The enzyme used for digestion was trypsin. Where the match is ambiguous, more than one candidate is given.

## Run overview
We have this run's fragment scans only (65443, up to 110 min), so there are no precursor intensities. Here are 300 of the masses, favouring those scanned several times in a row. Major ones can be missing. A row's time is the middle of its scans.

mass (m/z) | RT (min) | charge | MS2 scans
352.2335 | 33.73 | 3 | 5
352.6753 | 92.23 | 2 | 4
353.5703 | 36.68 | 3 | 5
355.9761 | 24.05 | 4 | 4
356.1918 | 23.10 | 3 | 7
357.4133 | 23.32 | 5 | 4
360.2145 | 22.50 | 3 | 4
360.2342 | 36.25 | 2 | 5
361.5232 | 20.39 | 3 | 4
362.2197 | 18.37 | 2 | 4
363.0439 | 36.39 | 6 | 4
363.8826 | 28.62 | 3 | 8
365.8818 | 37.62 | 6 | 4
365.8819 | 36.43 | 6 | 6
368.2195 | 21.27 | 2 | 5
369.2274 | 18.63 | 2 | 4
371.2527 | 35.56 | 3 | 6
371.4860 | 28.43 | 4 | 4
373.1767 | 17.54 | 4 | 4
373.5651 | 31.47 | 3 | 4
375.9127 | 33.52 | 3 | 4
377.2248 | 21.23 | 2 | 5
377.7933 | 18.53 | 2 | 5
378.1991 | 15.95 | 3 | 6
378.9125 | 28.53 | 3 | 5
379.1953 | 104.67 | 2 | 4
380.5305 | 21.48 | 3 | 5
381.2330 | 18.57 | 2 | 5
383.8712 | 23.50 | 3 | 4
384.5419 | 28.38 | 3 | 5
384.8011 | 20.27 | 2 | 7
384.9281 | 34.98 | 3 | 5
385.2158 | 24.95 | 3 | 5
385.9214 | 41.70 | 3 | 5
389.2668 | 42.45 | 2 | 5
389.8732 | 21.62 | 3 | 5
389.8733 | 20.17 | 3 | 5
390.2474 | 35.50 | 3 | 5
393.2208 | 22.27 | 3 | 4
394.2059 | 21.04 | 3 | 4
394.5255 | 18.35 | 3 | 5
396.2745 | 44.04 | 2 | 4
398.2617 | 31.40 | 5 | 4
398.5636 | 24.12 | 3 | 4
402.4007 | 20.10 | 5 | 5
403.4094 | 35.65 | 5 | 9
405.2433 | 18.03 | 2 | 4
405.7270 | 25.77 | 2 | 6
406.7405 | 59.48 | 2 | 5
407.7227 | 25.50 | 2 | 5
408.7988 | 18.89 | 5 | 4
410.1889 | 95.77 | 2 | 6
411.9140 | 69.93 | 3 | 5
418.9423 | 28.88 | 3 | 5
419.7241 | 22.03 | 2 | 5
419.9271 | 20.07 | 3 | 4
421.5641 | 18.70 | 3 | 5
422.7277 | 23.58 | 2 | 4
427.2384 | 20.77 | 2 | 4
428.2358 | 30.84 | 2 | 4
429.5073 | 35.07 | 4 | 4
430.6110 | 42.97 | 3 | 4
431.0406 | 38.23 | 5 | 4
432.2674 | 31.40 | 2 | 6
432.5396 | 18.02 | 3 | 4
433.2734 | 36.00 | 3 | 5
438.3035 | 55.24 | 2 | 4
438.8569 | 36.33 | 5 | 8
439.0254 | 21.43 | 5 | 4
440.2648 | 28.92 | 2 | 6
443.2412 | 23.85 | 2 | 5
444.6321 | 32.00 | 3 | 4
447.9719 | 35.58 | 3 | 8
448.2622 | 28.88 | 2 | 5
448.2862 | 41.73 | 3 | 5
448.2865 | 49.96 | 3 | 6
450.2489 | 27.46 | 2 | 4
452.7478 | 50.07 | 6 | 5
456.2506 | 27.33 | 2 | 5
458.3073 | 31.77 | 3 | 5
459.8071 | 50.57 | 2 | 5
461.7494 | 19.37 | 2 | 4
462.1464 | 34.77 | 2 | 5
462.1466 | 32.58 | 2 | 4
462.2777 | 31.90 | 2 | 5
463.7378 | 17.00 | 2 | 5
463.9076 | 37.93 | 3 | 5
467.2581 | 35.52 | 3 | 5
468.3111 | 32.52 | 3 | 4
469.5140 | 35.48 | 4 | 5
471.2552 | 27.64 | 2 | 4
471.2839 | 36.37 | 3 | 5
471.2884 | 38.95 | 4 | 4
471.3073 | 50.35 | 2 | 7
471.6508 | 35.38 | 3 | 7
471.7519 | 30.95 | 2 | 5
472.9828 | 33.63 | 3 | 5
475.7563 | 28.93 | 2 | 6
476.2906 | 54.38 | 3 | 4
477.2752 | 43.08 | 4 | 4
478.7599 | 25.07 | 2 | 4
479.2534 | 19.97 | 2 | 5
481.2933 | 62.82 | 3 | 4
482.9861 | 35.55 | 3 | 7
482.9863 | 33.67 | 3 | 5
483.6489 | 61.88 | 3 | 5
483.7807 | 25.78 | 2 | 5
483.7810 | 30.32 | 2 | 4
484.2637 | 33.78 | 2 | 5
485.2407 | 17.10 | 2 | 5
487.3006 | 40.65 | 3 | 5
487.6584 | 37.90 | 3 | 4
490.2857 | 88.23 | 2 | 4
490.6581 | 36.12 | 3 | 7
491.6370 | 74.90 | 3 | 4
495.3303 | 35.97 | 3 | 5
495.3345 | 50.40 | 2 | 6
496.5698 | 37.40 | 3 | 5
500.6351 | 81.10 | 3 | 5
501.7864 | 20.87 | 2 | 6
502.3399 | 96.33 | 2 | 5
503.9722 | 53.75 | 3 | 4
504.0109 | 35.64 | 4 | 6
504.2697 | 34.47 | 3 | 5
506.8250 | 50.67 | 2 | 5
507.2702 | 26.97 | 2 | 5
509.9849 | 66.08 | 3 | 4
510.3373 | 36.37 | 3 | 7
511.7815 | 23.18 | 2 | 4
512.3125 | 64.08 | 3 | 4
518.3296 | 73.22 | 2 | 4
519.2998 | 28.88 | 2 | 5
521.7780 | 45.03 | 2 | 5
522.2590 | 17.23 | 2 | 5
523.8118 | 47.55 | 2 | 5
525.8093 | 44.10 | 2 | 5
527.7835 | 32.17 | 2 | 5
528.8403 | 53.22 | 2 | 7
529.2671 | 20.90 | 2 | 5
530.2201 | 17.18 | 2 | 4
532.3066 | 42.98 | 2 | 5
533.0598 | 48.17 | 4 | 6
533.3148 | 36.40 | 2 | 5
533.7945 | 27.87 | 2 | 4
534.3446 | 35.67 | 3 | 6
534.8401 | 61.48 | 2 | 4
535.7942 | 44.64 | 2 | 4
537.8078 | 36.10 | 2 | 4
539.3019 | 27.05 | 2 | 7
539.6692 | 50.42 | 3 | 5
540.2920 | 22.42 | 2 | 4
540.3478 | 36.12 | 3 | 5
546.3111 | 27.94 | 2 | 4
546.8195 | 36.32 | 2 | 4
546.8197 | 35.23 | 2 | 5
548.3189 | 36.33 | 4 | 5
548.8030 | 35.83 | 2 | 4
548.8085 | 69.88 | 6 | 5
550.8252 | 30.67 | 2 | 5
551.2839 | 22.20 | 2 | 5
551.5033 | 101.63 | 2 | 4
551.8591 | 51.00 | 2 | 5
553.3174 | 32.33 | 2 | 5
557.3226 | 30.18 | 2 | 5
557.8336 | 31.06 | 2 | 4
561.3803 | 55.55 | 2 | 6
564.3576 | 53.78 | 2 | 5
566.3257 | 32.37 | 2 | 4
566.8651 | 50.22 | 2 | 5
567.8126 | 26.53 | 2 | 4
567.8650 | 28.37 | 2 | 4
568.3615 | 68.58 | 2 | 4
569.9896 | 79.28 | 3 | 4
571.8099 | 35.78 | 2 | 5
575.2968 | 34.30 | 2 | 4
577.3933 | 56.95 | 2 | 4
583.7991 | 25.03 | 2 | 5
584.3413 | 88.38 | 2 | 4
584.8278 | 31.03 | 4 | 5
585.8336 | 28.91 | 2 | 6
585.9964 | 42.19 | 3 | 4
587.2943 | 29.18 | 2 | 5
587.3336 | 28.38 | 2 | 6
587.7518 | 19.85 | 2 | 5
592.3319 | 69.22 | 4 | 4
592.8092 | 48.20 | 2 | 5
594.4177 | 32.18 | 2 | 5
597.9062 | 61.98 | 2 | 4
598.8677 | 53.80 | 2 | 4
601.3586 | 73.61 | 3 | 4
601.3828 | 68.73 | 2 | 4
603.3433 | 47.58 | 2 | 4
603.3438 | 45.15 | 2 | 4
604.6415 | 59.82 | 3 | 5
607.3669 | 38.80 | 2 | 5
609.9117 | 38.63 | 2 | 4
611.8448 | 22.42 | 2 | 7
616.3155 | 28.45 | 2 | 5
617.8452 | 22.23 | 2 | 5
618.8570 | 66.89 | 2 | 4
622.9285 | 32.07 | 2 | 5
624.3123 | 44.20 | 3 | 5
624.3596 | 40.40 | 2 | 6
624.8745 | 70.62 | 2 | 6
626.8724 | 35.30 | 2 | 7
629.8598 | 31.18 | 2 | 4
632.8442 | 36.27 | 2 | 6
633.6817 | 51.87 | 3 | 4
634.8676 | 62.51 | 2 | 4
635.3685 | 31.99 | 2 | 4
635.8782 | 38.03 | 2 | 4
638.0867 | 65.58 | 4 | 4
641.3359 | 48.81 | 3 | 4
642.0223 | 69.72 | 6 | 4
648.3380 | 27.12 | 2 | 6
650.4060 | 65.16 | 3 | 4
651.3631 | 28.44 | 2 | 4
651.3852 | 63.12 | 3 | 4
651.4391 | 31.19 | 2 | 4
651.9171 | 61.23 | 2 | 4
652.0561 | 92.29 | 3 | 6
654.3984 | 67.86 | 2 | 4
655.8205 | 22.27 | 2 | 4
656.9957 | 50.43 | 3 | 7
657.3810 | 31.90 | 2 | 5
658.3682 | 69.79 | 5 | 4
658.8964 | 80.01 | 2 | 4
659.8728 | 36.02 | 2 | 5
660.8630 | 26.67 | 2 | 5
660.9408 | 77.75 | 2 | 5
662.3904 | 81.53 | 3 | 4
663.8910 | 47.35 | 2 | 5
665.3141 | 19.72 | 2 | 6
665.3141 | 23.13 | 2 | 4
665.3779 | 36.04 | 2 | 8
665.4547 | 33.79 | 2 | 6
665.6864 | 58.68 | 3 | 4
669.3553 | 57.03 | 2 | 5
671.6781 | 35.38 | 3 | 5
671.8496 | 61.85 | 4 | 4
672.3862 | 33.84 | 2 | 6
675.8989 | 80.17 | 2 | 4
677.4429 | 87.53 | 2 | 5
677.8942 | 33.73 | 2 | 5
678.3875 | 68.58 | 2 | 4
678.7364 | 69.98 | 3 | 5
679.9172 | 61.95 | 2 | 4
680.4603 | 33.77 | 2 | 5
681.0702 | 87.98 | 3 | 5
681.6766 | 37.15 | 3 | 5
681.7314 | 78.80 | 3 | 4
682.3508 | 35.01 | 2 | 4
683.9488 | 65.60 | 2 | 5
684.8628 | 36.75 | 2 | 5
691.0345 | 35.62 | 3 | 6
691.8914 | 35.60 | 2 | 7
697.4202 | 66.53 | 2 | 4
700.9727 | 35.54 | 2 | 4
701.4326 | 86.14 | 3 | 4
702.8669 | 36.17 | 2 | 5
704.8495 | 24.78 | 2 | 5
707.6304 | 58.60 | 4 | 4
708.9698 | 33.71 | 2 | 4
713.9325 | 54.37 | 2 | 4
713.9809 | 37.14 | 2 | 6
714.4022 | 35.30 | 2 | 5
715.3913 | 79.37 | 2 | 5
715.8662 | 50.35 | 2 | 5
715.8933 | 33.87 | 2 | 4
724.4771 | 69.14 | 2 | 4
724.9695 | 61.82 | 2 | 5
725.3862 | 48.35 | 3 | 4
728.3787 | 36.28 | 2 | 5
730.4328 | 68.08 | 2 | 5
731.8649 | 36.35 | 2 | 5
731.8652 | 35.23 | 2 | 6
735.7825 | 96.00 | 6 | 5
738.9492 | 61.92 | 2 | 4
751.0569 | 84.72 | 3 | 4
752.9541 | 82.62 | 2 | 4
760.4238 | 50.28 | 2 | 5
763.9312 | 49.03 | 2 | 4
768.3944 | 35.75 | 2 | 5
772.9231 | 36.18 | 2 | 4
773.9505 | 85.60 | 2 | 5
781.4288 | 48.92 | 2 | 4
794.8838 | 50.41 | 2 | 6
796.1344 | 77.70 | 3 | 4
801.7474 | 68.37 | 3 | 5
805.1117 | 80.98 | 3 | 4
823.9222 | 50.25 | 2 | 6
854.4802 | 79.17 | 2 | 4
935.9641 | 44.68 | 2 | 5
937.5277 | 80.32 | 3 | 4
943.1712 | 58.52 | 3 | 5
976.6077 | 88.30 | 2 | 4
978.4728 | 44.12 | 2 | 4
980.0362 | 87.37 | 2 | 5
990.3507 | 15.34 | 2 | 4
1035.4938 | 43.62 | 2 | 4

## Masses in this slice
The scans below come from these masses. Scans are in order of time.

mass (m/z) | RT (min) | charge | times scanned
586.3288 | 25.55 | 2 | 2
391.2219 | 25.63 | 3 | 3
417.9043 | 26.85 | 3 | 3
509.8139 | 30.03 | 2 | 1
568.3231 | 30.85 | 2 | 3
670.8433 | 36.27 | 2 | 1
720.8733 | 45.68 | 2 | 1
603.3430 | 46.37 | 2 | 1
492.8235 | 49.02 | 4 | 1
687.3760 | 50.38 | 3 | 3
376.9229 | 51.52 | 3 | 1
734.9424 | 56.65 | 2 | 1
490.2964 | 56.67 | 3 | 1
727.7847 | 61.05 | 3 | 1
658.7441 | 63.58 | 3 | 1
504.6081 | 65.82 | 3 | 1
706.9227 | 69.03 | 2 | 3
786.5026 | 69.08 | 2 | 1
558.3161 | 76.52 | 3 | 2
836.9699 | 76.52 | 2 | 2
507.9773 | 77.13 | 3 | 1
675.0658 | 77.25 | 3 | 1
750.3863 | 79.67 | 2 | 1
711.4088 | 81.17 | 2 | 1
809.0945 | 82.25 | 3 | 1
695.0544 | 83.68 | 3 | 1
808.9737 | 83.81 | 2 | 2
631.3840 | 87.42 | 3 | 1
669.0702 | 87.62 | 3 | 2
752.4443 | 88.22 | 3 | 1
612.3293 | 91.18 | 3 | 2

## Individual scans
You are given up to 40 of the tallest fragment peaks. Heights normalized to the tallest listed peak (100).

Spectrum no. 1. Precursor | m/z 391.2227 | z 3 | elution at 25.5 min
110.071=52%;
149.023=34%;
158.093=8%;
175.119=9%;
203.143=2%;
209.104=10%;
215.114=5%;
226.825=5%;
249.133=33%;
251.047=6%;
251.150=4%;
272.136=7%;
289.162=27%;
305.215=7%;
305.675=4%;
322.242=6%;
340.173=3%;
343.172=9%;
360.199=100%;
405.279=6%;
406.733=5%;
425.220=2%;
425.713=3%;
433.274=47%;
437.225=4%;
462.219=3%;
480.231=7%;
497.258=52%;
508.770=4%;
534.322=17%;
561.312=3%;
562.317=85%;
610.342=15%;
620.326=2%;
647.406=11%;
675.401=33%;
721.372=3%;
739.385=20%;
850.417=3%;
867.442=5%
Interpreted peaks: 175.119 [y1 +R], 289.162 [y3 +GG], 360.199 [y4 +A], 497.258 [y5 +H], 249.133 [y5++], 610.342 [y6 +L], 305.675 [y6++], 739.385 [y7 +E], 433.274 [b1 +[+304.2071]-Q], 562.317 [b2 +E], 675.401 [b3 +L], 406.733 [b4++ +H], 158.093 [y1-NH3], 215.114 [y2-NH3], 272.136 [y3-NH3], 343.172 [y4-NH3], 480.231 [y5-NH3], 721.372 [y7-H2O], 405.279 [a1], 534.322 [a2], 647.406 [a3], 209.104 [internal HA], 251.150 [internal LH], 110.071 [H immonium], 305.215 [whole tag]
Call: [+304.2071]-QELHAGGR
Assignment confidence: high, 99%

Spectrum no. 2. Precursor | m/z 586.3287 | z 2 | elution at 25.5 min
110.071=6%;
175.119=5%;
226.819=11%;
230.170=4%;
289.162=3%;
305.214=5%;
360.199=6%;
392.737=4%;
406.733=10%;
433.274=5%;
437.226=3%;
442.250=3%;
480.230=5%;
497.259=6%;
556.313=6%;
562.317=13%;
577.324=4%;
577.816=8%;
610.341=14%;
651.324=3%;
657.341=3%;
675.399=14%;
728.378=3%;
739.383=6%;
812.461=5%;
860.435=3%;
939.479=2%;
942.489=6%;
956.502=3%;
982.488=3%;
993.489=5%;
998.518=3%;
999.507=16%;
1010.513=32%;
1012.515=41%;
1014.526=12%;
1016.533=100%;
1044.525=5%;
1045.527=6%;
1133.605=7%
Same neutral mass as scan 1, at another charge and at about the same time. Recurring here: scan 1's b3, b4++, y1, y3, y4, y5, y6 and y7.
Interpreted peaks: 175.119 [y1 +R], 289.162 [y3 +GG], 360.199 [y4 +A], 497.259 [y5 +H], 610.341 [y6 +L], 739.383 [y7 +E], 433.274 [b1 +[+304.2071]-Q], 562.317 [b2 +E], 675.399 [b3 +L], 812.461 [b4 +H], 406.733 [b4++], 442.250 [b5++ +A], 480.230 [y5-NH3], 577.324 [p-H2O++], 577.816 [p-NH3++], 110.071 [H immonium], 305.214 [whole tag]
Call: [+304.2071]-QELHAGGR
Assignment confidence: high, 99%

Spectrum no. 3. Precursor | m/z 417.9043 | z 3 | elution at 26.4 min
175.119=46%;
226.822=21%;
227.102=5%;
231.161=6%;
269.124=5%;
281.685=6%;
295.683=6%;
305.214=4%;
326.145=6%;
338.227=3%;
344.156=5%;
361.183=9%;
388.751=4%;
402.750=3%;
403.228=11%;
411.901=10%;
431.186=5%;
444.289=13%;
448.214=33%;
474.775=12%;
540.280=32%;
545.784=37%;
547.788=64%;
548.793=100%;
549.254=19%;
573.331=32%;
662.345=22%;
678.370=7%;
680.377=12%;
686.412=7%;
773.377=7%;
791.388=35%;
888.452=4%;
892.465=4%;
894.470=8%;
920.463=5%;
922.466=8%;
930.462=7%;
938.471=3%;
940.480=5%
Interpreted peaks: 175.119 [y1 +R], 361.183 [y3 +GE], 448.214 [y4 +S], 662.345 [y6 +LT], 791.388 [y7 +E], 231.161 [b1++ +[+304.2071]-R], 295.683 [b2++ +E], 402.750 [b4++ +LT], 474.775 [b6++ +SG], 344.156 [y3-NH3], 431.186 [y4-NH3], 773.377 [y7-H2O], 573.331 [b2-NH3], 686.412 [b3-NH3], 411.901 [p-H2O+++], 305.214 [whole tag]
Call: [+304.2071]-RELTSGER
Assignment confidence: high, 99%

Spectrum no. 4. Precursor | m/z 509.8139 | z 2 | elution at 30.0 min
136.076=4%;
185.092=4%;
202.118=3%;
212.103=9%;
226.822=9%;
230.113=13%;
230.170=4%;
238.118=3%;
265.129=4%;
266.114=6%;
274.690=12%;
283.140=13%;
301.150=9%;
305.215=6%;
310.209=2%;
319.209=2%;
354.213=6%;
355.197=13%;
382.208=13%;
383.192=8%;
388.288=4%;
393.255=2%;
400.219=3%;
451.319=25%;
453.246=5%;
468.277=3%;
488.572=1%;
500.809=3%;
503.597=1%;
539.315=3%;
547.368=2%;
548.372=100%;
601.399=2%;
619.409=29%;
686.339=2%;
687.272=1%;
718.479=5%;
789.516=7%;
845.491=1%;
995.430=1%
Interpreted peaks: 451.319 [y1 +K[+304.2071]], 548.372 [y2 +P], 619.409 [y3 +A], 718.479 [y4 +V], 789.516 [y5 +A], 230.113 [b2 +QT], 301.150 [b3 +A], 400.219 [b4 +V], 601.399 [y3-H2O], 212.103 [b2-H2O], 283.140 [b3-H2O], 382.208 [b4-H2O], 383.192 [b4-NH3], 453.246 [b5-H2O], 202.118 [a2], 500.809 [p-H2O++], 305.215 [whole tag]
Call: QTAVAPK[+304.2071]
Assignment confidence: high, 99%

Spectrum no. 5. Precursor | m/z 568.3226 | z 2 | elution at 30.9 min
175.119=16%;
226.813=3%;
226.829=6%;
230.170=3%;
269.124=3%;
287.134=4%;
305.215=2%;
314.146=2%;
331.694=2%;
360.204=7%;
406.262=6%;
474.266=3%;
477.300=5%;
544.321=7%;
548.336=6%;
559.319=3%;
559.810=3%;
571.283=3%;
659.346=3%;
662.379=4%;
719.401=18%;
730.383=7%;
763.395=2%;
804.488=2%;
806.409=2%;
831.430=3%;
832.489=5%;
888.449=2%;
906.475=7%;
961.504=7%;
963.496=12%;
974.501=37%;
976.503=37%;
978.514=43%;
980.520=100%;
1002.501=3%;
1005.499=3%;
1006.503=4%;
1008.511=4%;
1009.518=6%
Interpreted peaks: 175.119 [y1 +R], 474.266 [y4 +GIE], 659.346 [y6 +AN], 730.383 [y7 +A], 406.262 [b1 +[+304.2071]-T], 477.300 [b2 +A], 548.336 [b3 +A], 662.379 [b4 +N], 719.401 [b5 +G], 832.489 [b6 +I], 287.134 [y2-NH3], 571.283 [y5-NH3], 804.488 [a6], 559.319 [p-H2O++], 559.810 [p-NH3++], 314.146 [internal AANG], 305.215 [whole tag]
Call: [+304.2071]-TAANGIER
Assignment confidence: medium, 80%
Other contenders: [+304.2071]-TAANGLER, very low, 20%

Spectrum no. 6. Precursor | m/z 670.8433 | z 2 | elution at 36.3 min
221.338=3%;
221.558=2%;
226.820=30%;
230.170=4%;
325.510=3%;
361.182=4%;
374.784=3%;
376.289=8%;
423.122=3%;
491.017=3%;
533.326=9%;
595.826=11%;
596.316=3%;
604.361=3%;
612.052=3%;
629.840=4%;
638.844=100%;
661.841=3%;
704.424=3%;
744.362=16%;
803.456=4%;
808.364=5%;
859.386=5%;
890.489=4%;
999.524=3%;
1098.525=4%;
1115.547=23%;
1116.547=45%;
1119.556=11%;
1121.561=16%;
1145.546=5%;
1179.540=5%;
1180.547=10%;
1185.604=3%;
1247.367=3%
Interpreted peaks: 808.364 [y7], 533.326 [b2 +[+304.2071]-LD], 604.361 [b3 +A], 803.456 [b5 +QA], 890.489 [b6 +S], 744.362 [y7-CH4SO], 859.386 [y8-CH4SO], 638.844 [p-CH4SO++], 661.841 [p-H2O++]
Call: [+304.2071]-LDAQASM[+15.9949]ER
Assignment confidence: fairly high, 90%

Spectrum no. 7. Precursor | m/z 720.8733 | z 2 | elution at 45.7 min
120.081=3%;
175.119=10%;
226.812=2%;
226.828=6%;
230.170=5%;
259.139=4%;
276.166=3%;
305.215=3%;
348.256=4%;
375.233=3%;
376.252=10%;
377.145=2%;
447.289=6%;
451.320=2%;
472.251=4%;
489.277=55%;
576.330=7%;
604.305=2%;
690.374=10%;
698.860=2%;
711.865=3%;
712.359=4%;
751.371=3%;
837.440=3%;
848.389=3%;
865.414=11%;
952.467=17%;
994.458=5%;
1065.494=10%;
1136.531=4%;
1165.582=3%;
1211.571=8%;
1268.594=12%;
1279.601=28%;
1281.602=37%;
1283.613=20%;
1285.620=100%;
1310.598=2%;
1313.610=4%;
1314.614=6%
Interpreted peaks: 175.119 [y1 +R], 276.166 [y2 +T], 375.233 [y3 +V], 489.277 [y4 +N], 604.305 [y5 +D], 751.371 [y6 +F], 865.414 [y7 +N], 994.458 [y8 +E], 1065.494 [y9 +A], 376.252 [b1 +[+304.2071]-A], 447.289 [b2 +A], 576.330 [b3 +E], 690.374 [b4 +N], 837.440 [b5 +F], 952.467 [b6 +D], 1165.582 [b8 +NV], 259.139 [y2-NH3], 472.251 [y4-NH3], 848.389 [y7-NH3], 348.256 [a1], 711.865 [p-H2O++], 712.359 [p-NH3++], 377.145 [internal NFD], 120.081 [F immonium], 305.215 [whole tag]
Call: [+304.2071]-AAENFDNVTR
Assignment confidence: high, 99%

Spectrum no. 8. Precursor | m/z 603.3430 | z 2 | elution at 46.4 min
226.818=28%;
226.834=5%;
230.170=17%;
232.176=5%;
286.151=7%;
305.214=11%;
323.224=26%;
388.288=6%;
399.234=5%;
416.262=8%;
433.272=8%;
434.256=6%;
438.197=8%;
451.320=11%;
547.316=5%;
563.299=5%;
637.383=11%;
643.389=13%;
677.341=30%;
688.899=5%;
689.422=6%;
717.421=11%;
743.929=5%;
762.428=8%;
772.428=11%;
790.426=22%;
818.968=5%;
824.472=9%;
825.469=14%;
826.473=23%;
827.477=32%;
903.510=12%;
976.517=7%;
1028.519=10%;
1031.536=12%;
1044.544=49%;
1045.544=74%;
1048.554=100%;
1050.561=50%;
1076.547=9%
Interpreted peaks: 416.262 [y3 +LQR], 643.389 [y5 +NI], 772.428 [y6 +E], 434.256 [b1 +[+304.2071]-E], 563.299 [b2 +E], 677.341 [b3 +N], 790.426 [b4 +I], 903.510 [b5 +L], 286.151 [y2-NH3], 399.234 [y3-NH3], 762.428 [a4], 305.214 [whole tag]
Call: [+304.2071]-EENILQR
Assignment confidence: high, 99%

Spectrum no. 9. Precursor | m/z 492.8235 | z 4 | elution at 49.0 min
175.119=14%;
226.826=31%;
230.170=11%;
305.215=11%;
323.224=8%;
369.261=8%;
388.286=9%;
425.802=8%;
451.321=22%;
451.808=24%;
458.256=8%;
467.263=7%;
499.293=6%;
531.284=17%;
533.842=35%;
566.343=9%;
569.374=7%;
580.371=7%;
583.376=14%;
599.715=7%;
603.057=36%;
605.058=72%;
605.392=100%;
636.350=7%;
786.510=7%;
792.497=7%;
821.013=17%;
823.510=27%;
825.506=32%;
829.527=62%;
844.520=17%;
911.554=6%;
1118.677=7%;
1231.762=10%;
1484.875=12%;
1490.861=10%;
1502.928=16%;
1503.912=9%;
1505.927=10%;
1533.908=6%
Interpreted peaks: 175.119 [y1 +R], 451.808 [y5++], 1118.677 [y7 +SE], 1231.762 [y8 +I], 369.261 [b1++ +[+304.2071]-K[+304.2071]], 425.802 [b2++ +I], 533.842 [b4++ +SE], 583.376 [b5++ +V], 786.510 [y4-NH3], 305.215 [whole tag]
Call: [+304.2071]-K[+304.2071]ISEVPVK[+304.2071]R
Assignment confidence: high, 98%

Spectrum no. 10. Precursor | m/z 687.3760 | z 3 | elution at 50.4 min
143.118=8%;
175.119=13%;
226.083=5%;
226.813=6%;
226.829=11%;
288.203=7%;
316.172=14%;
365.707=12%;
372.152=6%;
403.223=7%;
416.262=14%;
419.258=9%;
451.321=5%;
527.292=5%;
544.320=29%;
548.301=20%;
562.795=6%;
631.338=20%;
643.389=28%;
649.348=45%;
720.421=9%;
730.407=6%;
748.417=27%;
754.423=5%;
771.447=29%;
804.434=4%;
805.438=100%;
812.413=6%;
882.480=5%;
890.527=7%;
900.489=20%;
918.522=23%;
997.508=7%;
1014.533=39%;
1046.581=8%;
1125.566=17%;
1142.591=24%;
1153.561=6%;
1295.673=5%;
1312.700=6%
Interpreted peaks: 175.119 [y1 +R], 288.203 [y2 +I], 416.262 [y3 +Q], 544.320 [y4 +Q], 643.389 [y5 +V], 771.447 [y6 +Q], 900.489 [y7 +E], 1014.533 [y8 +N], 1142.591 [y9 +Q], 1312.700 [y11 +GI], 419.258 [b1 +[+304.2071]-N], 548.301 [b2 +E], 649.348 [b3 +T], 748.417 [b4 +V], 805.438 [b5 +G], 918.522 [b6 +I], 1046.581 [b7 +Q], 527.292 [y4-NH3], 754.423 [y6-NH3], 882.480 [y7-H2O], 997.508 [y8-NH3], 1125.566 [y9-NH3], 562.795 [y9-H2O++], 1295.673 [y11-NH3], 631.338 [b3-H2O], 730.407 [b4-H2O], 720.421 [a4], 890.527 [a6], 372.152 [internal QNE]
Call: [+304.2071]-NETVGIQNEQVQQIR
Assignment confidence: high, 99%

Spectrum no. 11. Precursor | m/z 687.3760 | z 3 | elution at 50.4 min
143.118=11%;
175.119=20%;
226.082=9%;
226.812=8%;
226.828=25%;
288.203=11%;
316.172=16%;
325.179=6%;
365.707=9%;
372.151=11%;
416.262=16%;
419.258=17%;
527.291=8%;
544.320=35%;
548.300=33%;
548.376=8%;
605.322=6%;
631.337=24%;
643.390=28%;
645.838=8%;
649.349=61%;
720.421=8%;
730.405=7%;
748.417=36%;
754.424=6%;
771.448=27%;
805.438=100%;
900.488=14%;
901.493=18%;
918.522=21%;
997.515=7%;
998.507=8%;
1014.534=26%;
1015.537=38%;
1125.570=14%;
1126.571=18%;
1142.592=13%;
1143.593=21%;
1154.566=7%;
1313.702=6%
The same precursor as scan 10 and at about the same time. Shared peaks include scan 10's y2, y3, y4, y5, y6, y7, y8 and y9.
Interpreted peaks: 175.119 [y1 +R], 288.203 [y2 +I], 416.262 [y3 +Q], 544.320 [y4 +Q], 643.390 [y5 +V], 771.448 [y6 +Q], 900.488 [y7 +E], 1014.534 [y8 +N], 1142.592 [y9 +Q], 419.258 [b1 +[+304.2071]-N], 548.300 [b2 +E], 649.349 [b3 +T], 748.417 [b4 +V], 805.438 [b5 +G], 918.522 [b6 +I], 527.291 [y4-NH3], 754.424 [y6-NH3], 997.515 [y8-NH3], 1125.570 [y9-NH3], 631.337 [b3-H2O], 730.405 [b4-H2O], 901.493 [b6-NH3], 1143.593 [b8-NH3], 720.421 [a4], 372.151 [internal QNE], 1126.571 [y9-NH3 M+1]
Call: [+304.2071]-NETVGIQNEQVQQIR
Assignment confidence: high, 99%

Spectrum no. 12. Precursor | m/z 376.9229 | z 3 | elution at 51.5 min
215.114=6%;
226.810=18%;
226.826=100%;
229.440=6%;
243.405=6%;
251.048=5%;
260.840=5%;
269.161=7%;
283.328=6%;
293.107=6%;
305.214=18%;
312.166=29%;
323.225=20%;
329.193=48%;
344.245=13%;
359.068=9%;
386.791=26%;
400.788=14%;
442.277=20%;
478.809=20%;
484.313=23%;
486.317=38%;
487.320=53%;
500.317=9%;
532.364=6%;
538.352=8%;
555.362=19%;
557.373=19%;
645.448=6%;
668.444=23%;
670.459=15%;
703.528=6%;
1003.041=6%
Interpreted peaks: 329.193 [y3 +PGR], 442.277 [y4 +I], 555.362 [y5 +L], 668.444 [y6 +L], 344.245 [b3++ +[+304.2071]-RLL], 400.788 [b4++ +I], 215.114 [y2-NH3], 312.166 [y3-NH3], 557.373 [b2-NH3], 670.459 [b3-NH3], 305.214 [whole tag]
Call: [+304.2071]-RLLIPGR
Assignment confidence: high, 98%

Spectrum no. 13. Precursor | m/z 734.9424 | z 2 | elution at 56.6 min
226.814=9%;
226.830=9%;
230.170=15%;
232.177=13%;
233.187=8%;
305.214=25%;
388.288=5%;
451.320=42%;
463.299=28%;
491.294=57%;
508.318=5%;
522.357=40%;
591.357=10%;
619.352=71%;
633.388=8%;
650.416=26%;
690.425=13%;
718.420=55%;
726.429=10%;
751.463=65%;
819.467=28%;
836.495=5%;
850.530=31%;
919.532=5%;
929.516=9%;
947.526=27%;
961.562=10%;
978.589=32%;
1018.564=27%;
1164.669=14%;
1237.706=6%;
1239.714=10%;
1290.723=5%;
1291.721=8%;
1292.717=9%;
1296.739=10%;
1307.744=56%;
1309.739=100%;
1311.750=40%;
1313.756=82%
Interpreted peaks: 451.320 [y1 +K[+304.2071]], 522.357 [y2 +A], 650.416 [y3 +Q], 751.463 [y4 +T], 850.530 [y5 +V], 978.589 [y6 +Q], 491.294 [b1 +[+304.2071]-W], 619.352 [b2 +Q], 718.420 [b3 +V], 819.467 [b4 +T], 947.526 [b5 +Q], 1018.564 [b6 +A], 633.388 [y3-NH3], 961.562 [y6-NH3], 929.516 [b5-H2O], 463.299 [a1], 591.357 [a2], 690.425 [a3], 919.532 [a5], 726.429 [p-NH3++], 305.214 [whole tag]
Call: [+304.2071]-WQVTQAK[+304.2071]
Assignment confidence: high, 99%

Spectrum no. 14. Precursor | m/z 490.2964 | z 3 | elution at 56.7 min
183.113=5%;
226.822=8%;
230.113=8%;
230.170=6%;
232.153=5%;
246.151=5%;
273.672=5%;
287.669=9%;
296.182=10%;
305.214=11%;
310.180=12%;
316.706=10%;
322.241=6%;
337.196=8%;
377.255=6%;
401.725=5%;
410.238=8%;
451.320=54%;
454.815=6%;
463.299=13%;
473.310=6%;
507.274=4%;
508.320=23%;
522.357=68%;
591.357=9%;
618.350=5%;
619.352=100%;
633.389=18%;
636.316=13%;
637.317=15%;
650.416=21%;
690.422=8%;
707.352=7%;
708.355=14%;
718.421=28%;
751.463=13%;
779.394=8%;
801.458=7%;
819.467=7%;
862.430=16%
Same neutral mass as scan 13, at another charge and at about the same time. Shared peaks include that scan's b2, b3, b4, y1, y2, y3 and y4.
Interpreted peaks: 451.320 [y1 +K[+304.2071]], 522.357 [y2 +A], 650.416 [y3 +Q], 751.463 [y4 +T], 619.352 [b2 +[+304.2071]-WQ], 718.421 [b3 +V], 819.467 [b4 +T], 633.389 [y3-NH3], 801.458 [b4-H2O], 463.299 [a1], 591.357 [a2], 690.422 [a3], 230.113 [internal TQ], 305.214 [whole tag]
Call: [+304.2071]-WQVTQAK[+304.2071]
Assignment confidence: high, 99%

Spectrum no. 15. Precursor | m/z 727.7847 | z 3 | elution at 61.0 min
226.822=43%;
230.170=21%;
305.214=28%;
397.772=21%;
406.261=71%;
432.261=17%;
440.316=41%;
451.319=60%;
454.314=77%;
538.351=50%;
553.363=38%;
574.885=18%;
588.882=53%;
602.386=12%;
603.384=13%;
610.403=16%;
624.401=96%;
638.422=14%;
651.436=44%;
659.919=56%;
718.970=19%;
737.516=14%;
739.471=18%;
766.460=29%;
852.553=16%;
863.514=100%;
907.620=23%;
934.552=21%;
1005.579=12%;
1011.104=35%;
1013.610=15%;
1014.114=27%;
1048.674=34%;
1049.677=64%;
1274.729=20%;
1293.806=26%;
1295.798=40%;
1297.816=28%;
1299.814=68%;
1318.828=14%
Interpreted peaks: 451.319 [y1 +K[+304.2071]], 538.351 [y2 +S], 651.436 [y3 +L], 766.460 [y4 +D], 863.514 [y5 +P], 432.261 [y5++], 934.552 [y6 +A], 1005.579 [y7 +A], 1274.729 [y10 +PTA], 737.516 [b1 +[+304.2071]-K[+304.2071]], 397.772 [b2++ +G], 907.620 [b3 +L], 454.314 [b3++], 553.363 [b5++ +PT], 588.882 [b6++ +A], 624.401 [b7++ +A], 1318.828 [b8 +A], 659.919 [b8++], 305.214 [whole tag]
Call: [+304.2071]-K[+304.2071]GLPTAAAPDLSK[+304.2071]
Assignment confidence: high, 99%

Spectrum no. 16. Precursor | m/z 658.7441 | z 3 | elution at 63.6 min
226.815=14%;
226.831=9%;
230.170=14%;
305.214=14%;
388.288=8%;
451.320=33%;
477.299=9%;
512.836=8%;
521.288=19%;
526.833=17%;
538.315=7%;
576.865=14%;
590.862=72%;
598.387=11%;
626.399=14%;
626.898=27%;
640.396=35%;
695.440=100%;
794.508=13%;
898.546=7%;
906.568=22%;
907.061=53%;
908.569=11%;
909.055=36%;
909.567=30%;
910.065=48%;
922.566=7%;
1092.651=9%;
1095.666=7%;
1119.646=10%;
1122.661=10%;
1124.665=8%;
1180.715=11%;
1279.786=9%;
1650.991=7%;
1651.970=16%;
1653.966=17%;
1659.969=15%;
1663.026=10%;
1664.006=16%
Interpreted peaks: 451.320 [y1 +K[+304.2071]], 598.387 [y2 +F], 695.440 [y3 +P], 794.508 [y4 +V], 922.566 [y5 +Q], 521.288 [b2 +[+304.2071]-TD], 477.299 [b3++ +K[+304.2071]], 526.833 [b4++ +V], 1180.715 [b5 +Q], 590.862 [b5++], 1279.786 [b6 +V], 640.396 [b6++], 305.214 [whole tag]
Call: [+304.2071]-TDK[+304.2071]VQVPFK[+304.2071]
Assignment confidence: high, 99%

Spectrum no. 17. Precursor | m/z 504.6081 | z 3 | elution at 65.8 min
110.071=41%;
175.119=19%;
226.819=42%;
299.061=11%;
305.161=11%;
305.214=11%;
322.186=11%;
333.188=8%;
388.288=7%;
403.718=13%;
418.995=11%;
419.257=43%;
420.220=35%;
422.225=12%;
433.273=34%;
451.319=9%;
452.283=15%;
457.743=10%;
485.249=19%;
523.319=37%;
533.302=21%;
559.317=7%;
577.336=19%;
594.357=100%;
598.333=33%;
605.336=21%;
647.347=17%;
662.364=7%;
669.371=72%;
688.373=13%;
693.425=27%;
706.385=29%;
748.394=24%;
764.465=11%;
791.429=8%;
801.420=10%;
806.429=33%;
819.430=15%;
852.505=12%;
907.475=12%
Interpreted peaks: 175.119 [y1 +R], 322.186 [y2 +F], 485.249 [y3 +Y], 598.333 [y4 +I], 669.371 [y5 +A], 806.429 [y6 +H], 403.718 [y6++], 907.475 [y7 +T], 419.257 [b1 +[+304.2071]-N], 605.336 [b2 +W], 706.385 [b3 +T], 422.225 [b4++ +H], 457.743 [b5++ +A], 305.161 [y2-NH3], 688.373 [b3-H2O], 577.336 [a2], 110.071 [H immonium], 305.214 [whole tag]
Call: [+304.2071]-NWTHAIYFR
Assignment confidence: high, 99%
Probably mixed in: [+304.2071]-FAAVATNLSTGR (3+), giving 333.188 [y3], 420.220 [y4], 523.319 [b2], 533.302 [y5], 594.357 [b3], 647.347 [y6], 693.425 [b4], 748.394 [y7], 764.465 [b5], 819.430 [y8]

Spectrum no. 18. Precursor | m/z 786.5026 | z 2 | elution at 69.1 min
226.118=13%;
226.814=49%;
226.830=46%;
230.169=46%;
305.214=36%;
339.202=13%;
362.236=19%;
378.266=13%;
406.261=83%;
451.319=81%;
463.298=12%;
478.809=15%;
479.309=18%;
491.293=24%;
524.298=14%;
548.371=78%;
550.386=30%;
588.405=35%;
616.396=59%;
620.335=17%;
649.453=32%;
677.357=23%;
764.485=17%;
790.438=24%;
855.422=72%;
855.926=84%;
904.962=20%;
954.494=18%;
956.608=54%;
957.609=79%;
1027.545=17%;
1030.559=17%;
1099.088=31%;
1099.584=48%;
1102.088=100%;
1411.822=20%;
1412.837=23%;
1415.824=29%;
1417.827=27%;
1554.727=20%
Interpreted peaks: 451.319 [y1 +K[+304.2071]], 548.371 [y2 +P], 956.608 [y6], 478.809 [y6++], 406.261 [b1 +[+304.2071]-T], 616.396 [b3 +PL], 378.266 [a1], 588.405 [a3], 305.214 [whole tag], 479.309 [y6++ M+1]
Call: [+304.2071]-TPLPPLTPK[+304.2071]
Assignment confidence: fairly high, 95%
Probably mixed in: [+304.2071]-WEGITRPYSAEDVVK[+304.2071] (3+), giving 550.386 [y2], 620.335 [b2], 649.453 [y3], 677.357 [b3], 764.485 [y4], 790.438 [b4]

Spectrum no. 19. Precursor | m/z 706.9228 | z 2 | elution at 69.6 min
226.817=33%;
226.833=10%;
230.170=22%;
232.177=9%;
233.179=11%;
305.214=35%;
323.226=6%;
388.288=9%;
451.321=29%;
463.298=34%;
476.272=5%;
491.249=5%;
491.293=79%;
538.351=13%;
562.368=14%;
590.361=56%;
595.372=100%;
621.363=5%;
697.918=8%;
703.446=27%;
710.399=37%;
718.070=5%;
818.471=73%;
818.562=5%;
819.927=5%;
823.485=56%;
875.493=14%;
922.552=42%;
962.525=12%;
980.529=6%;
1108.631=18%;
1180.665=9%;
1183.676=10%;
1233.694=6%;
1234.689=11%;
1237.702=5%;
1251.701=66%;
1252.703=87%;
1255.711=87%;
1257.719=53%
Interpreted peaks: 451.321 [y1 +K[+304.2071]], 538.351 [y2 +S], 595.372 [y3 +G], 710.399 [y4 +N[+0.9840]], 823.485 [y5 +L], 922.552 [y6 +V], 491.293 [b1 +[+304.2071]-W], 590.361 [b2 +V], 703.446 [b3 +L], 818.471 [b4 +N[+0.9840]], 875.493 [b5 +G], 962.525 [b6 +S], 463.298 [a1], 562.368 [a2], 697.918 [p-H2O++], 305.214 [whole tag]
Call: [+304.2071]-WVLN[+0.9840]GSK[+304.2071]
Assignment confidence: high, 99%

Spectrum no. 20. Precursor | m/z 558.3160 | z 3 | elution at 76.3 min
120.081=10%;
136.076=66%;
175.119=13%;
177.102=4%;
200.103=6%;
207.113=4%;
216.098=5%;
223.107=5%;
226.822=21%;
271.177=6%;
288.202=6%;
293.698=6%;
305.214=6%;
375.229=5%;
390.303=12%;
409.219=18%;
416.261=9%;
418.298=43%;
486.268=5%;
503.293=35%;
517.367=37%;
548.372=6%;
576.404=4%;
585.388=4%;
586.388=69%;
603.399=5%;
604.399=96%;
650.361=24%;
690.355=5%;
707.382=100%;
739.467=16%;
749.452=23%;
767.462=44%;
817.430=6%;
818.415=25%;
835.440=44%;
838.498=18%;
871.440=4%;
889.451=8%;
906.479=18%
Interpreted peaks: 175.119 [y1 +R], 288.202 [y2 +L], 416.261 [y3 +Q], 503.293 [y4 +S], 650.361 [y5 +F], 707.382 [y6 +G], 835.440 [y7 +Q], 906.479 [y8 +A], 418.298 [b1 +[+304.2071]-I], 517.367 [b2 +V], 604.399 [b3 +S], 767.462 [b4 +Y], 838.498 [b5 +A], 271.177 [y2-NH3], 486.268 [y4-NH3], 690.355 [y6-NH3], 817.430 [y7-H2O], 818.415 [y7-NH3], 409.219 [y7-H2O++], 889.451 [y8-NH3], 586.388 [b3-H2O], 749.452 [b4-H2O], 390.303 [a1], 576.404 [a3], 739.467 [a4], 200.103 [internal AQ], 216.098 [internal SQ], 120.081 [F immonium], 136.076 [Y immonium], 305.214 [whole tag]
Call: [+304.2071]-IVSYAQGFSQLR
Assignment confidence: high, 99%

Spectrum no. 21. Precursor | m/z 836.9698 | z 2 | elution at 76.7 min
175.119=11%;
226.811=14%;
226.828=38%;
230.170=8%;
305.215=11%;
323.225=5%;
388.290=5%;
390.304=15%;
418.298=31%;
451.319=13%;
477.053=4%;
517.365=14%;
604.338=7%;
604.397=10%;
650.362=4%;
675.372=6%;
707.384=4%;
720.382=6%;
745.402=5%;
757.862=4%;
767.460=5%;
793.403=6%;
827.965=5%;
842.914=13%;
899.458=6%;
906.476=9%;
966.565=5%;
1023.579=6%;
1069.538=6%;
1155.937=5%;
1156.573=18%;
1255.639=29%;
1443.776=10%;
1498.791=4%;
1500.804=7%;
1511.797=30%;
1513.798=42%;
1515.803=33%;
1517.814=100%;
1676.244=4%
Same neutral mass as scan 20, at another charge and at about the same time. Recurring here: that scan's b1, b2, b3, b4, y1, y5, y6 and y8.
Interpreted peaks: 175.119 [y1 +R], 650.362 [y5], 707.384 [y6 +G], 906.476 [y8 +AQ], 1069.538 [y9 +Y], 1156.573 [y10 +S], 1255.639 [y11 +V], 418.298 [b1 +[+304.2071]-I], 517.365 [b2 +V], 604.397 [b3 +S], 767.460 [b4 +Y], 966.565 [b6 +AQ], 1023.579 [b7 +G], 390.304 [a1], 827.965 [p-H2O++], 305.215 [whole tag]
Call: [+304.2071]-IVSYAQGFSQLR
Assignment confidence: high, 99%

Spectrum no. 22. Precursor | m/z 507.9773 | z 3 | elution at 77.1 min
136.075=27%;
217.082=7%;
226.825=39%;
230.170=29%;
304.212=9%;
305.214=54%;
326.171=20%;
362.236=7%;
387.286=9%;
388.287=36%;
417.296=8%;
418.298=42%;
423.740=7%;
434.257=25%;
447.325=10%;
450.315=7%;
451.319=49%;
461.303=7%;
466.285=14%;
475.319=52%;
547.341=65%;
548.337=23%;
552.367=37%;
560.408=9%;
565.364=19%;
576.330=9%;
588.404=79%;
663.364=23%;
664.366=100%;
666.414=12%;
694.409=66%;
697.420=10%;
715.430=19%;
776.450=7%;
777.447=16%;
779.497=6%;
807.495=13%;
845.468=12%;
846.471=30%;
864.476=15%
Interpreted peaks: 451.319 [y1 +K[+304.2071]], 552.367 [y2 +T], 715.430 [y3 +Y], 434.257 [b1 +[+304.2071]-E], 547.341 [b2 +L], 694.409 [b3 +F], 807.495 [b4 +I], 697.420 [y3-H2O], 666.414 [a3], 779.497 [a4], 136.075 [Y immonium], 305.214 [whole tag]
Call: [+304.2071]-ELFIYTK[+304.2071]
Assignment confidence: high, 99%

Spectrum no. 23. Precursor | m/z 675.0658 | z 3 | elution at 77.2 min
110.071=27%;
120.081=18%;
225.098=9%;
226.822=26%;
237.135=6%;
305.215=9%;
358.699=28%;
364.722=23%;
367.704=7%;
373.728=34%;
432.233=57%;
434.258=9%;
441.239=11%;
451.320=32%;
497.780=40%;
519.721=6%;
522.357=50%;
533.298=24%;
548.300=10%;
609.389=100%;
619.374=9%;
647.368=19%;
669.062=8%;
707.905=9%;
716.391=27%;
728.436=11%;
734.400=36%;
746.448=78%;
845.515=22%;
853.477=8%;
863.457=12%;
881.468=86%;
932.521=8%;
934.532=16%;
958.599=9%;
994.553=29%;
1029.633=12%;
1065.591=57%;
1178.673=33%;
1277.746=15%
Interpreted peaks: 451.320 [y1 +K[+304.2071]], 522.357 [y2 +A], 609.389 [y3 +S], 746.448 [y4 +H], 373.728 [y4++], 845.515 [y5 +V], 958.599 [y6 +L], 1029.633 [y7 +A], 434.258 [b1 +[+304.2071]-E], 548.300 [b2 +N], 647.368 [b3 +V], 734.400 [b4 +S], 881.468 [b5 +F], 994.553 [b6 +I], 1065.591 [b7 +A], 1178.673 [b8 +L], 1277.746 [b9 +V], 707.905 [b10++ +H], 728.436 [y4-H2O], 364.722 [y4-H2O++], 716.391 [b4-H2O], 863.457 [b5-H2O], 619.374 [a3], 853.477 [a5], 669.062 [p-H2O+++], 225.098 [internal HS], 237.135 [internal VH], 110.071 [H immonium], 120.081 [F immonium], 305.215 [whole tag]
Call: [+304.2071]-ENVSFIALVHSAK[+304.2071]
Assignment confidence: high, 99%

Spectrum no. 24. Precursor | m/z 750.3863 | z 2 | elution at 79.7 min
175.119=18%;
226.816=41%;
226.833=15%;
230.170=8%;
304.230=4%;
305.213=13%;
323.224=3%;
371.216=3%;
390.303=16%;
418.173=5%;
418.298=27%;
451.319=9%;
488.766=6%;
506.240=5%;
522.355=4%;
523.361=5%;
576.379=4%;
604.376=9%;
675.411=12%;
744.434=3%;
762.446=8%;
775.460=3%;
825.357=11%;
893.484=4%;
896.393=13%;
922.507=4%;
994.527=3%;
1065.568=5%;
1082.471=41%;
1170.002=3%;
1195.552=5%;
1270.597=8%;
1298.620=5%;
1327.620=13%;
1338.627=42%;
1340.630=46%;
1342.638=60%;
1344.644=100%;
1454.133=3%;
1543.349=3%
Interpreted peaks: 175.119 [y1 +R], 506.240 [y4 +AME], 825.357 [y7 +SMT], 896.393 [y8 +A], 1082.471 [y9 +W], 418.298 [b1 +[+304.2071]-I], 604.376 [b2 +W], 675.411 [b3 +A], 762.446 [b4 +S], 893.484 [b5 +M], 994.527 [b6 +T], 1065.568 [b7 +A], 418.173 [y3-NH3], 744.434 [b4-H2O], 390.303 [a1], 576.379 [a2], 305.213 [whole tag]
Call: [+304.2071]-IWASMTAMER
Assignment confidence: high, 98%

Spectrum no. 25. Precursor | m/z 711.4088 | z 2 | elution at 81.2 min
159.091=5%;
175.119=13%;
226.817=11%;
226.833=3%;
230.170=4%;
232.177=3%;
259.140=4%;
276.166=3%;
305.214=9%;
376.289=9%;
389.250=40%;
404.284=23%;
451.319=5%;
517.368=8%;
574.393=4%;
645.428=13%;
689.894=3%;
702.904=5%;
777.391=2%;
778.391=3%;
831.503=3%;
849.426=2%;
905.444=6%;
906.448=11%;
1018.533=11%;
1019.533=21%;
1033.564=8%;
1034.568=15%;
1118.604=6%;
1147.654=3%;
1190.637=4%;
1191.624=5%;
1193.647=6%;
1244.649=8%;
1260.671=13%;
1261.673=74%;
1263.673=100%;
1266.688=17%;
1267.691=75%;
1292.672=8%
Interpreted peaks: 175.119 [y1 +R], 276.166 [y2 +T], 389.250 [y3 +L], 777.391 [y6 +WSD], 905.444 [y8 +GA], 1018.533 [y9 +L], 404.284 [b1 +[+304.2071]-V], 517.368 [b2 +L], 574.393 [b3 +G], 645.428 [b4 +A], 831.503 [b5 +W], 1033.564 [b7 +SD], 259.140 [y2-NH3], 376.289 [a1], 702.904 [p-NH3++], 159.091 [W immonium], 305.214 [whole tag]
Call: [+304.2071]-VLGAWSDLTR
Assignment confidence: high, 99%

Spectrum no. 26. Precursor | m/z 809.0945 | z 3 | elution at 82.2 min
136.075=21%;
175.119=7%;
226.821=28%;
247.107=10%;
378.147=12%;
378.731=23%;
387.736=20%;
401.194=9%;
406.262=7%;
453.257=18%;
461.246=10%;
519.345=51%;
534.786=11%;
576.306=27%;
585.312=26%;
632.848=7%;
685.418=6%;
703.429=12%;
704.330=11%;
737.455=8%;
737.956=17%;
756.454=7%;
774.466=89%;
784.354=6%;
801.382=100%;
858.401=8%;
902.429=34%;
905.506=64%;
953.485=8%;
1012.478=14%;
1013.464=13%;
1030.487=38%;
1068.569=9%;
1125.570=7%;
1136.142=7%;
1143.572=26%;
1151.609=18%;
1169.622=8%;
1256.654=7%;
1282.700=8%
Interpreted peaks: 175.119 [y1 +R], 461.246 [y5], 704.330 [y8 +GGE], 801.382 [y9 +P], 401.194 [y9++], 902.429 [y10 +T], 1030.487 [y11 +Q], 1143.572 [y12 +I], 1256.654 [y13 +L], 406.262 [b1 +[+304.2071]-T], 519.345 [b2 +I], 703.429 [b4 +PS], 774.466 [b5 +A], 905.506 [b6 +M], 1068.569 [b7 +Y], 1169.622 [b8 +T], 1282.700 [b9 +L], 784.354 [y9-NH3], 1012.478 [y11-H2O], 1013.464 [y11-NH3], 1125.570 [y12-H2O], 685.418 [b4-H2O], 756.454 [b5-H2O], 1151.609 [b8-H2O], 136.075 [Y immonium]
Call: [+304.2071]-TIPSAMYTLIQTPGGESGAAR
Assignment confidence: high, 99%

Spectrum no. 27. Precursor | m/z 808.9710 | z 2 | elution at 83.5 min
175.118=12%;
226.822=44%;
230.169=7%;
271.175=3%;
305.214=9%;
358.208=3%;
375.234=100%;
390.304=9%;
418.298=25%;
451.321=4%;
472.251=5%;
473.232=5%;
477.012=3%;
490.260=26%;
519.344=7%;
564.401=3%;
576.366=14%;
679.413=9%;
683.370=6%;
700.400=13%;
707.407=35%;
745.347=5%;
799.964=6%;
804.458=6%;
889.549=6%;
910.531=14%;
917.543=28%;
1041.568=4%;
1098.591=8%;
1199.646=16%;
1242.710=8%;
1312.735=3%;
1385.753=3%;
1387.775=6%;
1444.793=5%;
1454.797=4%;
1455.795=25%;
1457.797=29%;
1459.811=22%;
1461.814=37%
Interpreted peaks: 175.118 [y1 +R], 375.234 [y3 +SL], 490.260 [y4 +N[+0.9840]], 700.400 [y6 +PL], 910.531 [y8 +PI], 1041.568 [y9 +M], 1098.591 [y10 +G], 1199.646 [y11 +T], 418.298 [b1 +[+304.2071]-L], 519.344 [b2 +T], 576.366 [b3 +G], 707.407 [b4 +M], 804.458 [b5 +P], 917.543 [b6 +I], 1242.710 [b9 +PLN[+0.9840]], 271.175 [y2-NH3], 358.208 [y3-NH3], 472.251 [y4-H2O], 473.232 [y4-NH3], 683.370 [y6-NH3], 390.304 [a1], 679.413 [a4], 889.549 [a6], 799.964 [p-H2O++], 305.214 [whole tag]
Call: [+304.2071]-LTGMPIPLN[+0.9840]SLR
Assignment confidence: high, 99%

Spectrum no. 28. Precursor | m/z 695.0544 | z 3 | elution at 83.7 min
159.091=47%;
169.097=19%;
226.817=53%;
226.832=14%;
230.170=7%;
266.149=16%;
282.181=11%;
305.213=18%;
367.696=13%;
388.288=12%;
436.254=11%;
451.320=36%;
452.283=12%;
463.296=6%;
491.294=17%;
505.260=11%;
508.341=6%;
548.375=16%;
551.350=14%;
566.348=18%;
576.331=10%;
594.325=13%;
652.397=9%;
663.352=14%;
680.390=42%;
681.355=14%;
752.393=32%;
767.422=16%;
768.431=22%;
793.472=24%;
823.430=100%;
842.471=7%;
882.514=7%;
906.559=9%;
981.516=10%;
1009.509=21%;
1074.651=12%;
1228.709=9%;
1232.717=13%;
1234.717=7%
Interpreted peaks: 451.320 [y1 +K[+304.2071]], 566.348 [y2 +D], 680.390 [y3 +N], 793.472 [y4 +L], 906.559 [y5 +L], 1074.651 [y7 +PA], 436.254 [b1 +[+304.2071]-M], 594.325 [b3 +SA], 681.355 [b4 +S], 752.393 [b5 +A], 823.430 [b6 +A], 1009.509 [b7 +W], 663.352 [b4-H2O], 981.516 [a7], 169.097 [internal PA], 282.181 [internal PAL], 159.091 [W immonium], 305.213 [whole tag]
Call: [+304.2071]-MSASAAWPALLNDK[+304.2071]
Assignment confidence: high, 99%

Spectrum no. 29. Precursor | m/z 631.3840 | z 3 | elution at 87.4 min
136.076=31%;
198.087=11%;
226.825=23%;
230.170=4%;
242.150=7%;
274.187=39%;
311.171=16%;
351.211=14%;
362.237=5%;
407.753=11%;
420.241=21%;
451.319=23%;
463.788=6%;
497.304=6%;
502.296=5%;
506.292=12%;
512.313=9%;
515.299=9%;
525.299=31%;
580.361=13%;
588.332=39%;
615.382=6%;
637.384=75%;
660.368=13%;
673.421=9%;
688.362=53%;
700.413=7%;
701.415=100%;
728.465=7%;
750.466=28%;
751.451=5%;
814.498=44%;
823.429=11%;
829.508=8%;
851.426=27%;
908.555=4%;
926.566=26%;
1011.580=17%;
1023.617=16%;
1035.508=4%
Interpreted peaks: 451.319 [y1 +K[+304.2071]], 580.361 [y2 +E], 637.384 [y3 +G], 750.466 [y4 +L], 420.241 [b1 +[+304.2071]-D], 588.332 [b3 +PA], 701.415 [b4 +L], 814.498 [b5 +I], 1011.580 [b7-H2O], 673.421 [a4], 242.150 [internal IQ]
Call: [+304.2071]-DPALIQSLLGEK[+304.2071]
Assignment confidence: high, 99%

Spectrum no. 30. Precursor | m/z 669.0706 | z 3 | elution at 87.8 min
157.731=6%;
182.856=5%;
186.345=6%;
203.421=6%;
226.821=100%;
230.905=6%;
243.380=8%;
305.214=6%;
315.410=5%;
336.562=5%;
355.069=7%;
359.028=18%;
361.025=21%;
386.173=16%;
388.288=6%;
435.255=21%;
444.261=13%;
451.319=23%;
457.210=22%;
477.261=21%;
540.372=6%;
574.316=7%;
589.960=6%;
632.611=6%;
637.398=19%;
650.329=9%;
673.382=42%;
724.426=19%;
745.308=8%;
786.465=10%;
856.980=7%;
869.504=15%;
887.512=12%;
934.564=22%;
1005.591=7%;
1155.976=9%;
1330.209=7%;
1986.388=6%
Interpreted peaks: 451.319 [y1 +K[+304.2071]], 637.398 [y2 +W], 724.426 [y3 +S], 934.564 [y5 +PL], 1005.591 [y6 +A], 477.261 [b2 +[+304.2071]-GD], 574.316 [b3 +P], 673.382 [b4 +V], 786.465 [b5 +I], 887.512 [b6 +T], 869.504 [b6-H2O], 305.214 [whole tag]
Call: [+304.2071]-GDPVITIAPLSWK[+304.2071]
Assignment confidence: high, 99%

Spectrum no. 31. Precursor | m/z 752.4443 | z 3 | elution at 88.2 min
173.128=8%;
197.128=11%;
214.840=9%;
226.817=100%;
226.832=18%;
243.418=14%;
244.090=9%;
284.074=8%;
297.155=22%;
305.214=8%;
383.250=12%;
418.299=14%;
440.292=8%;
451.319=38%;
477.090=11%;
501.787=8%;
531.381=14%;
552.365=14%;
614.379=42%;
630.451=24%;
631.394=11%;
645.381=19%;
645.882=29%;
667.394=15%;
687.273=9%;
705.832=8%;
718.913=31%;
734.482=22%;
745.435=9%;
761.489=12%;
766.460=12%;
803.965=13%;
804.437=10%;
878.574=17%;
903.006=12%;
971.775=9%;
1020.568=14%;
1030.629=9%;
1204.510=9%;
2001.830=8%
Interpreted peaks: 451.319 [y1 +K[+304.2071]], 552.365 [y2 +T], 667.394 [y3 +D], 766.460 [y4 +V], 418.299 [b1 +[+304.2071]-I], 531.381 [b2 +L], 630.451 [b3 +V], 761.489 [b4 +M], 1020.568 [b7 +SN[+0.9840]G], 804.437 [y13-H2O++], 305.214 [whole tag]
Call: [+304.2071]-ILVMSN[+0.9840]GLVSGIVDTK[+304.2071]
Assignment confidence: fairly high, 90%

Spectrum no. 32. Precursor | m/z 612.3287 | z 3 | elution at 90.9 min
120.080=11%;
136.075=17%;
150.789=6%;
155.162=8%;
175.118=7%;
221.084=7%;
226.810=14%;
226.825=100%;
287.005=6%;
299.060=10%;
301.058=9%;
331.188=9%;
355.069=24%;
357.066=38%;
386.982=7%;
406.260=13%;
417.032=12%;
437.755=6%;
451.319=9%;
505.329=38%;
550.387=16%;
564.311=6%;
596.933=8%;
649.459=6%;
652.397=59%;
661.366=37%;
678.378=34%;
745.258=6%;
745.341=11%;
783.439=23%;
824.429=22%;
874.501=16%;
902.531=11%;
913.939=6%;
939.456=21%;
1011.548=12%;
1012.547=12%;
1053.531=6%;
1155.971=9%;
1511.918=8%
Interpreted peaks: 175.118 [y1 +R], 564.311 [y4 +LFE], 661.366 [y5 +P], 331.188 [y5++], 824.429 [y6 +Y], 939.456 [y7 +D], 406.260 [b1 +[+304.2071]-T], 505.329 [b2 +V], 652.397 [b3 +F], 783.439 [b4 +M], 1011.548 [b6 +LD], 120.080 [F immonium], 136.075 [Y immonium], 1012.547 [b6 M+1]
Call: [+304.2071]-TVFMLDYPLFER
Assignment confidence: high, 99%

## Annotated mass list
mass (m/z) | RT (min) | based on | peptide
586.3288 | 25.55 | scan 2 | [+304.2071]-QELHAGGR
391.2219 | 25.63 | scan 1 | [+304.2071]-QELHAGGR
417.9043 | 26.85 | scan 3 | [+304.2071]-RELTSGER
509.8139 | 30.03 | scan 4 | QTAVAPK[+304.2071]
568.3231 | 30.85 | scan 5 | [+304.2071]-TAANGIER (I or L uncertain)
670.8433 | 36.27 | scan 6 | [+304.2071]-LDAQASM[+15.9949]ER
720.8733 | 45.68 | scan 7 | [+304.2071]-AAENFDNVTR
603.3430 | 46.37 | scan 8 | [+304.2071]-EENILQR
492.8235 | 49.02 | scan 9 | [+304.2071]-K[+304.2071]ISEVPVK[+304.2071]R
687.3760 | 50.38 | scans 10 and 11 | [+304.2071]-NETVGIQNEQVQQIR
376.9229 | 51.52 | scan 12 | [+304.2071]-RLLIPGR
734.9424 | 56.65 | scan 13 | [+304.2071]-WQVTQAK[+304.2071]
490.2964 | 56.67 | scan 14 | [+304.2071]-WQVTQAK[+304.2071]
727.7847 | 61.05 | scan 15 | [+304.2071]-K[+304.2071]GLPTAAAPDLSK[+304.2071]
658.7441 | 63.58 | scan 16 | [+304.2071]-TDK[+304.2071]VQVPFK[+304.2071]
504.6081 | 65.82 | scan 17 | [+304.2071]-NWTHAIYFR
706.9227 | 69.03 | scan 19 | [+304.2071]-WVLN[+0.9840]GSK[+304.2071]
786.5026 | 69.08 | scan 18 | [+304.2071]-TPLPPLTPK[+304.2071]
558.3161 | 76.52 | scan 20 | [+304.2071]-IVSYAQGFSQLR
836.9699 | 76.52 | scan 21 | [+304.2071]-IVSYAQGFSQLR
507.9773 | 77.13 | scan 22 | [+304.2071]-ELFIYTK[+304.2071]
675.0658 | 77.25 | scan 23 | [+304.2071]-ENVSFIALVHSAK[+304.2071]
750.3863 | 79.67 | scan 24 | [+304.2071]-IWASMTAMER
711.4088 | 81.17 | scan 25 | [+304.2071]-VLGAWSDLTR
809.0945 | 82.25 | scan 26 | [+304.2071]-TIPSAMYTLIQTPGGESGAAR
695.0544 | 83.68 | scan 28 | [+304.2071]-MSASAAWPALLNDK[+304.2071]
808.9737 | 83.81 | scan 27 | [+304.2071]-LTGMPIPLN[+0.9840]SLR
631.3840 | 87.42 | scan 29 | [+304.2071]-DPALIQSLLGEK[+304.2071]
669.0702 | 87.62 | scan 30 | [+304.2071]-GDPVITIAPLSWK[+304.2071]
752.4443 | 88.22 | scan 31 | [+304.2071]-ILVMSN[+0.9840]GLVSGIVDTK[+304.2071]
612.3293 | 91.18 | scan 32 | [+304.2071]-TVFMLDYPLFER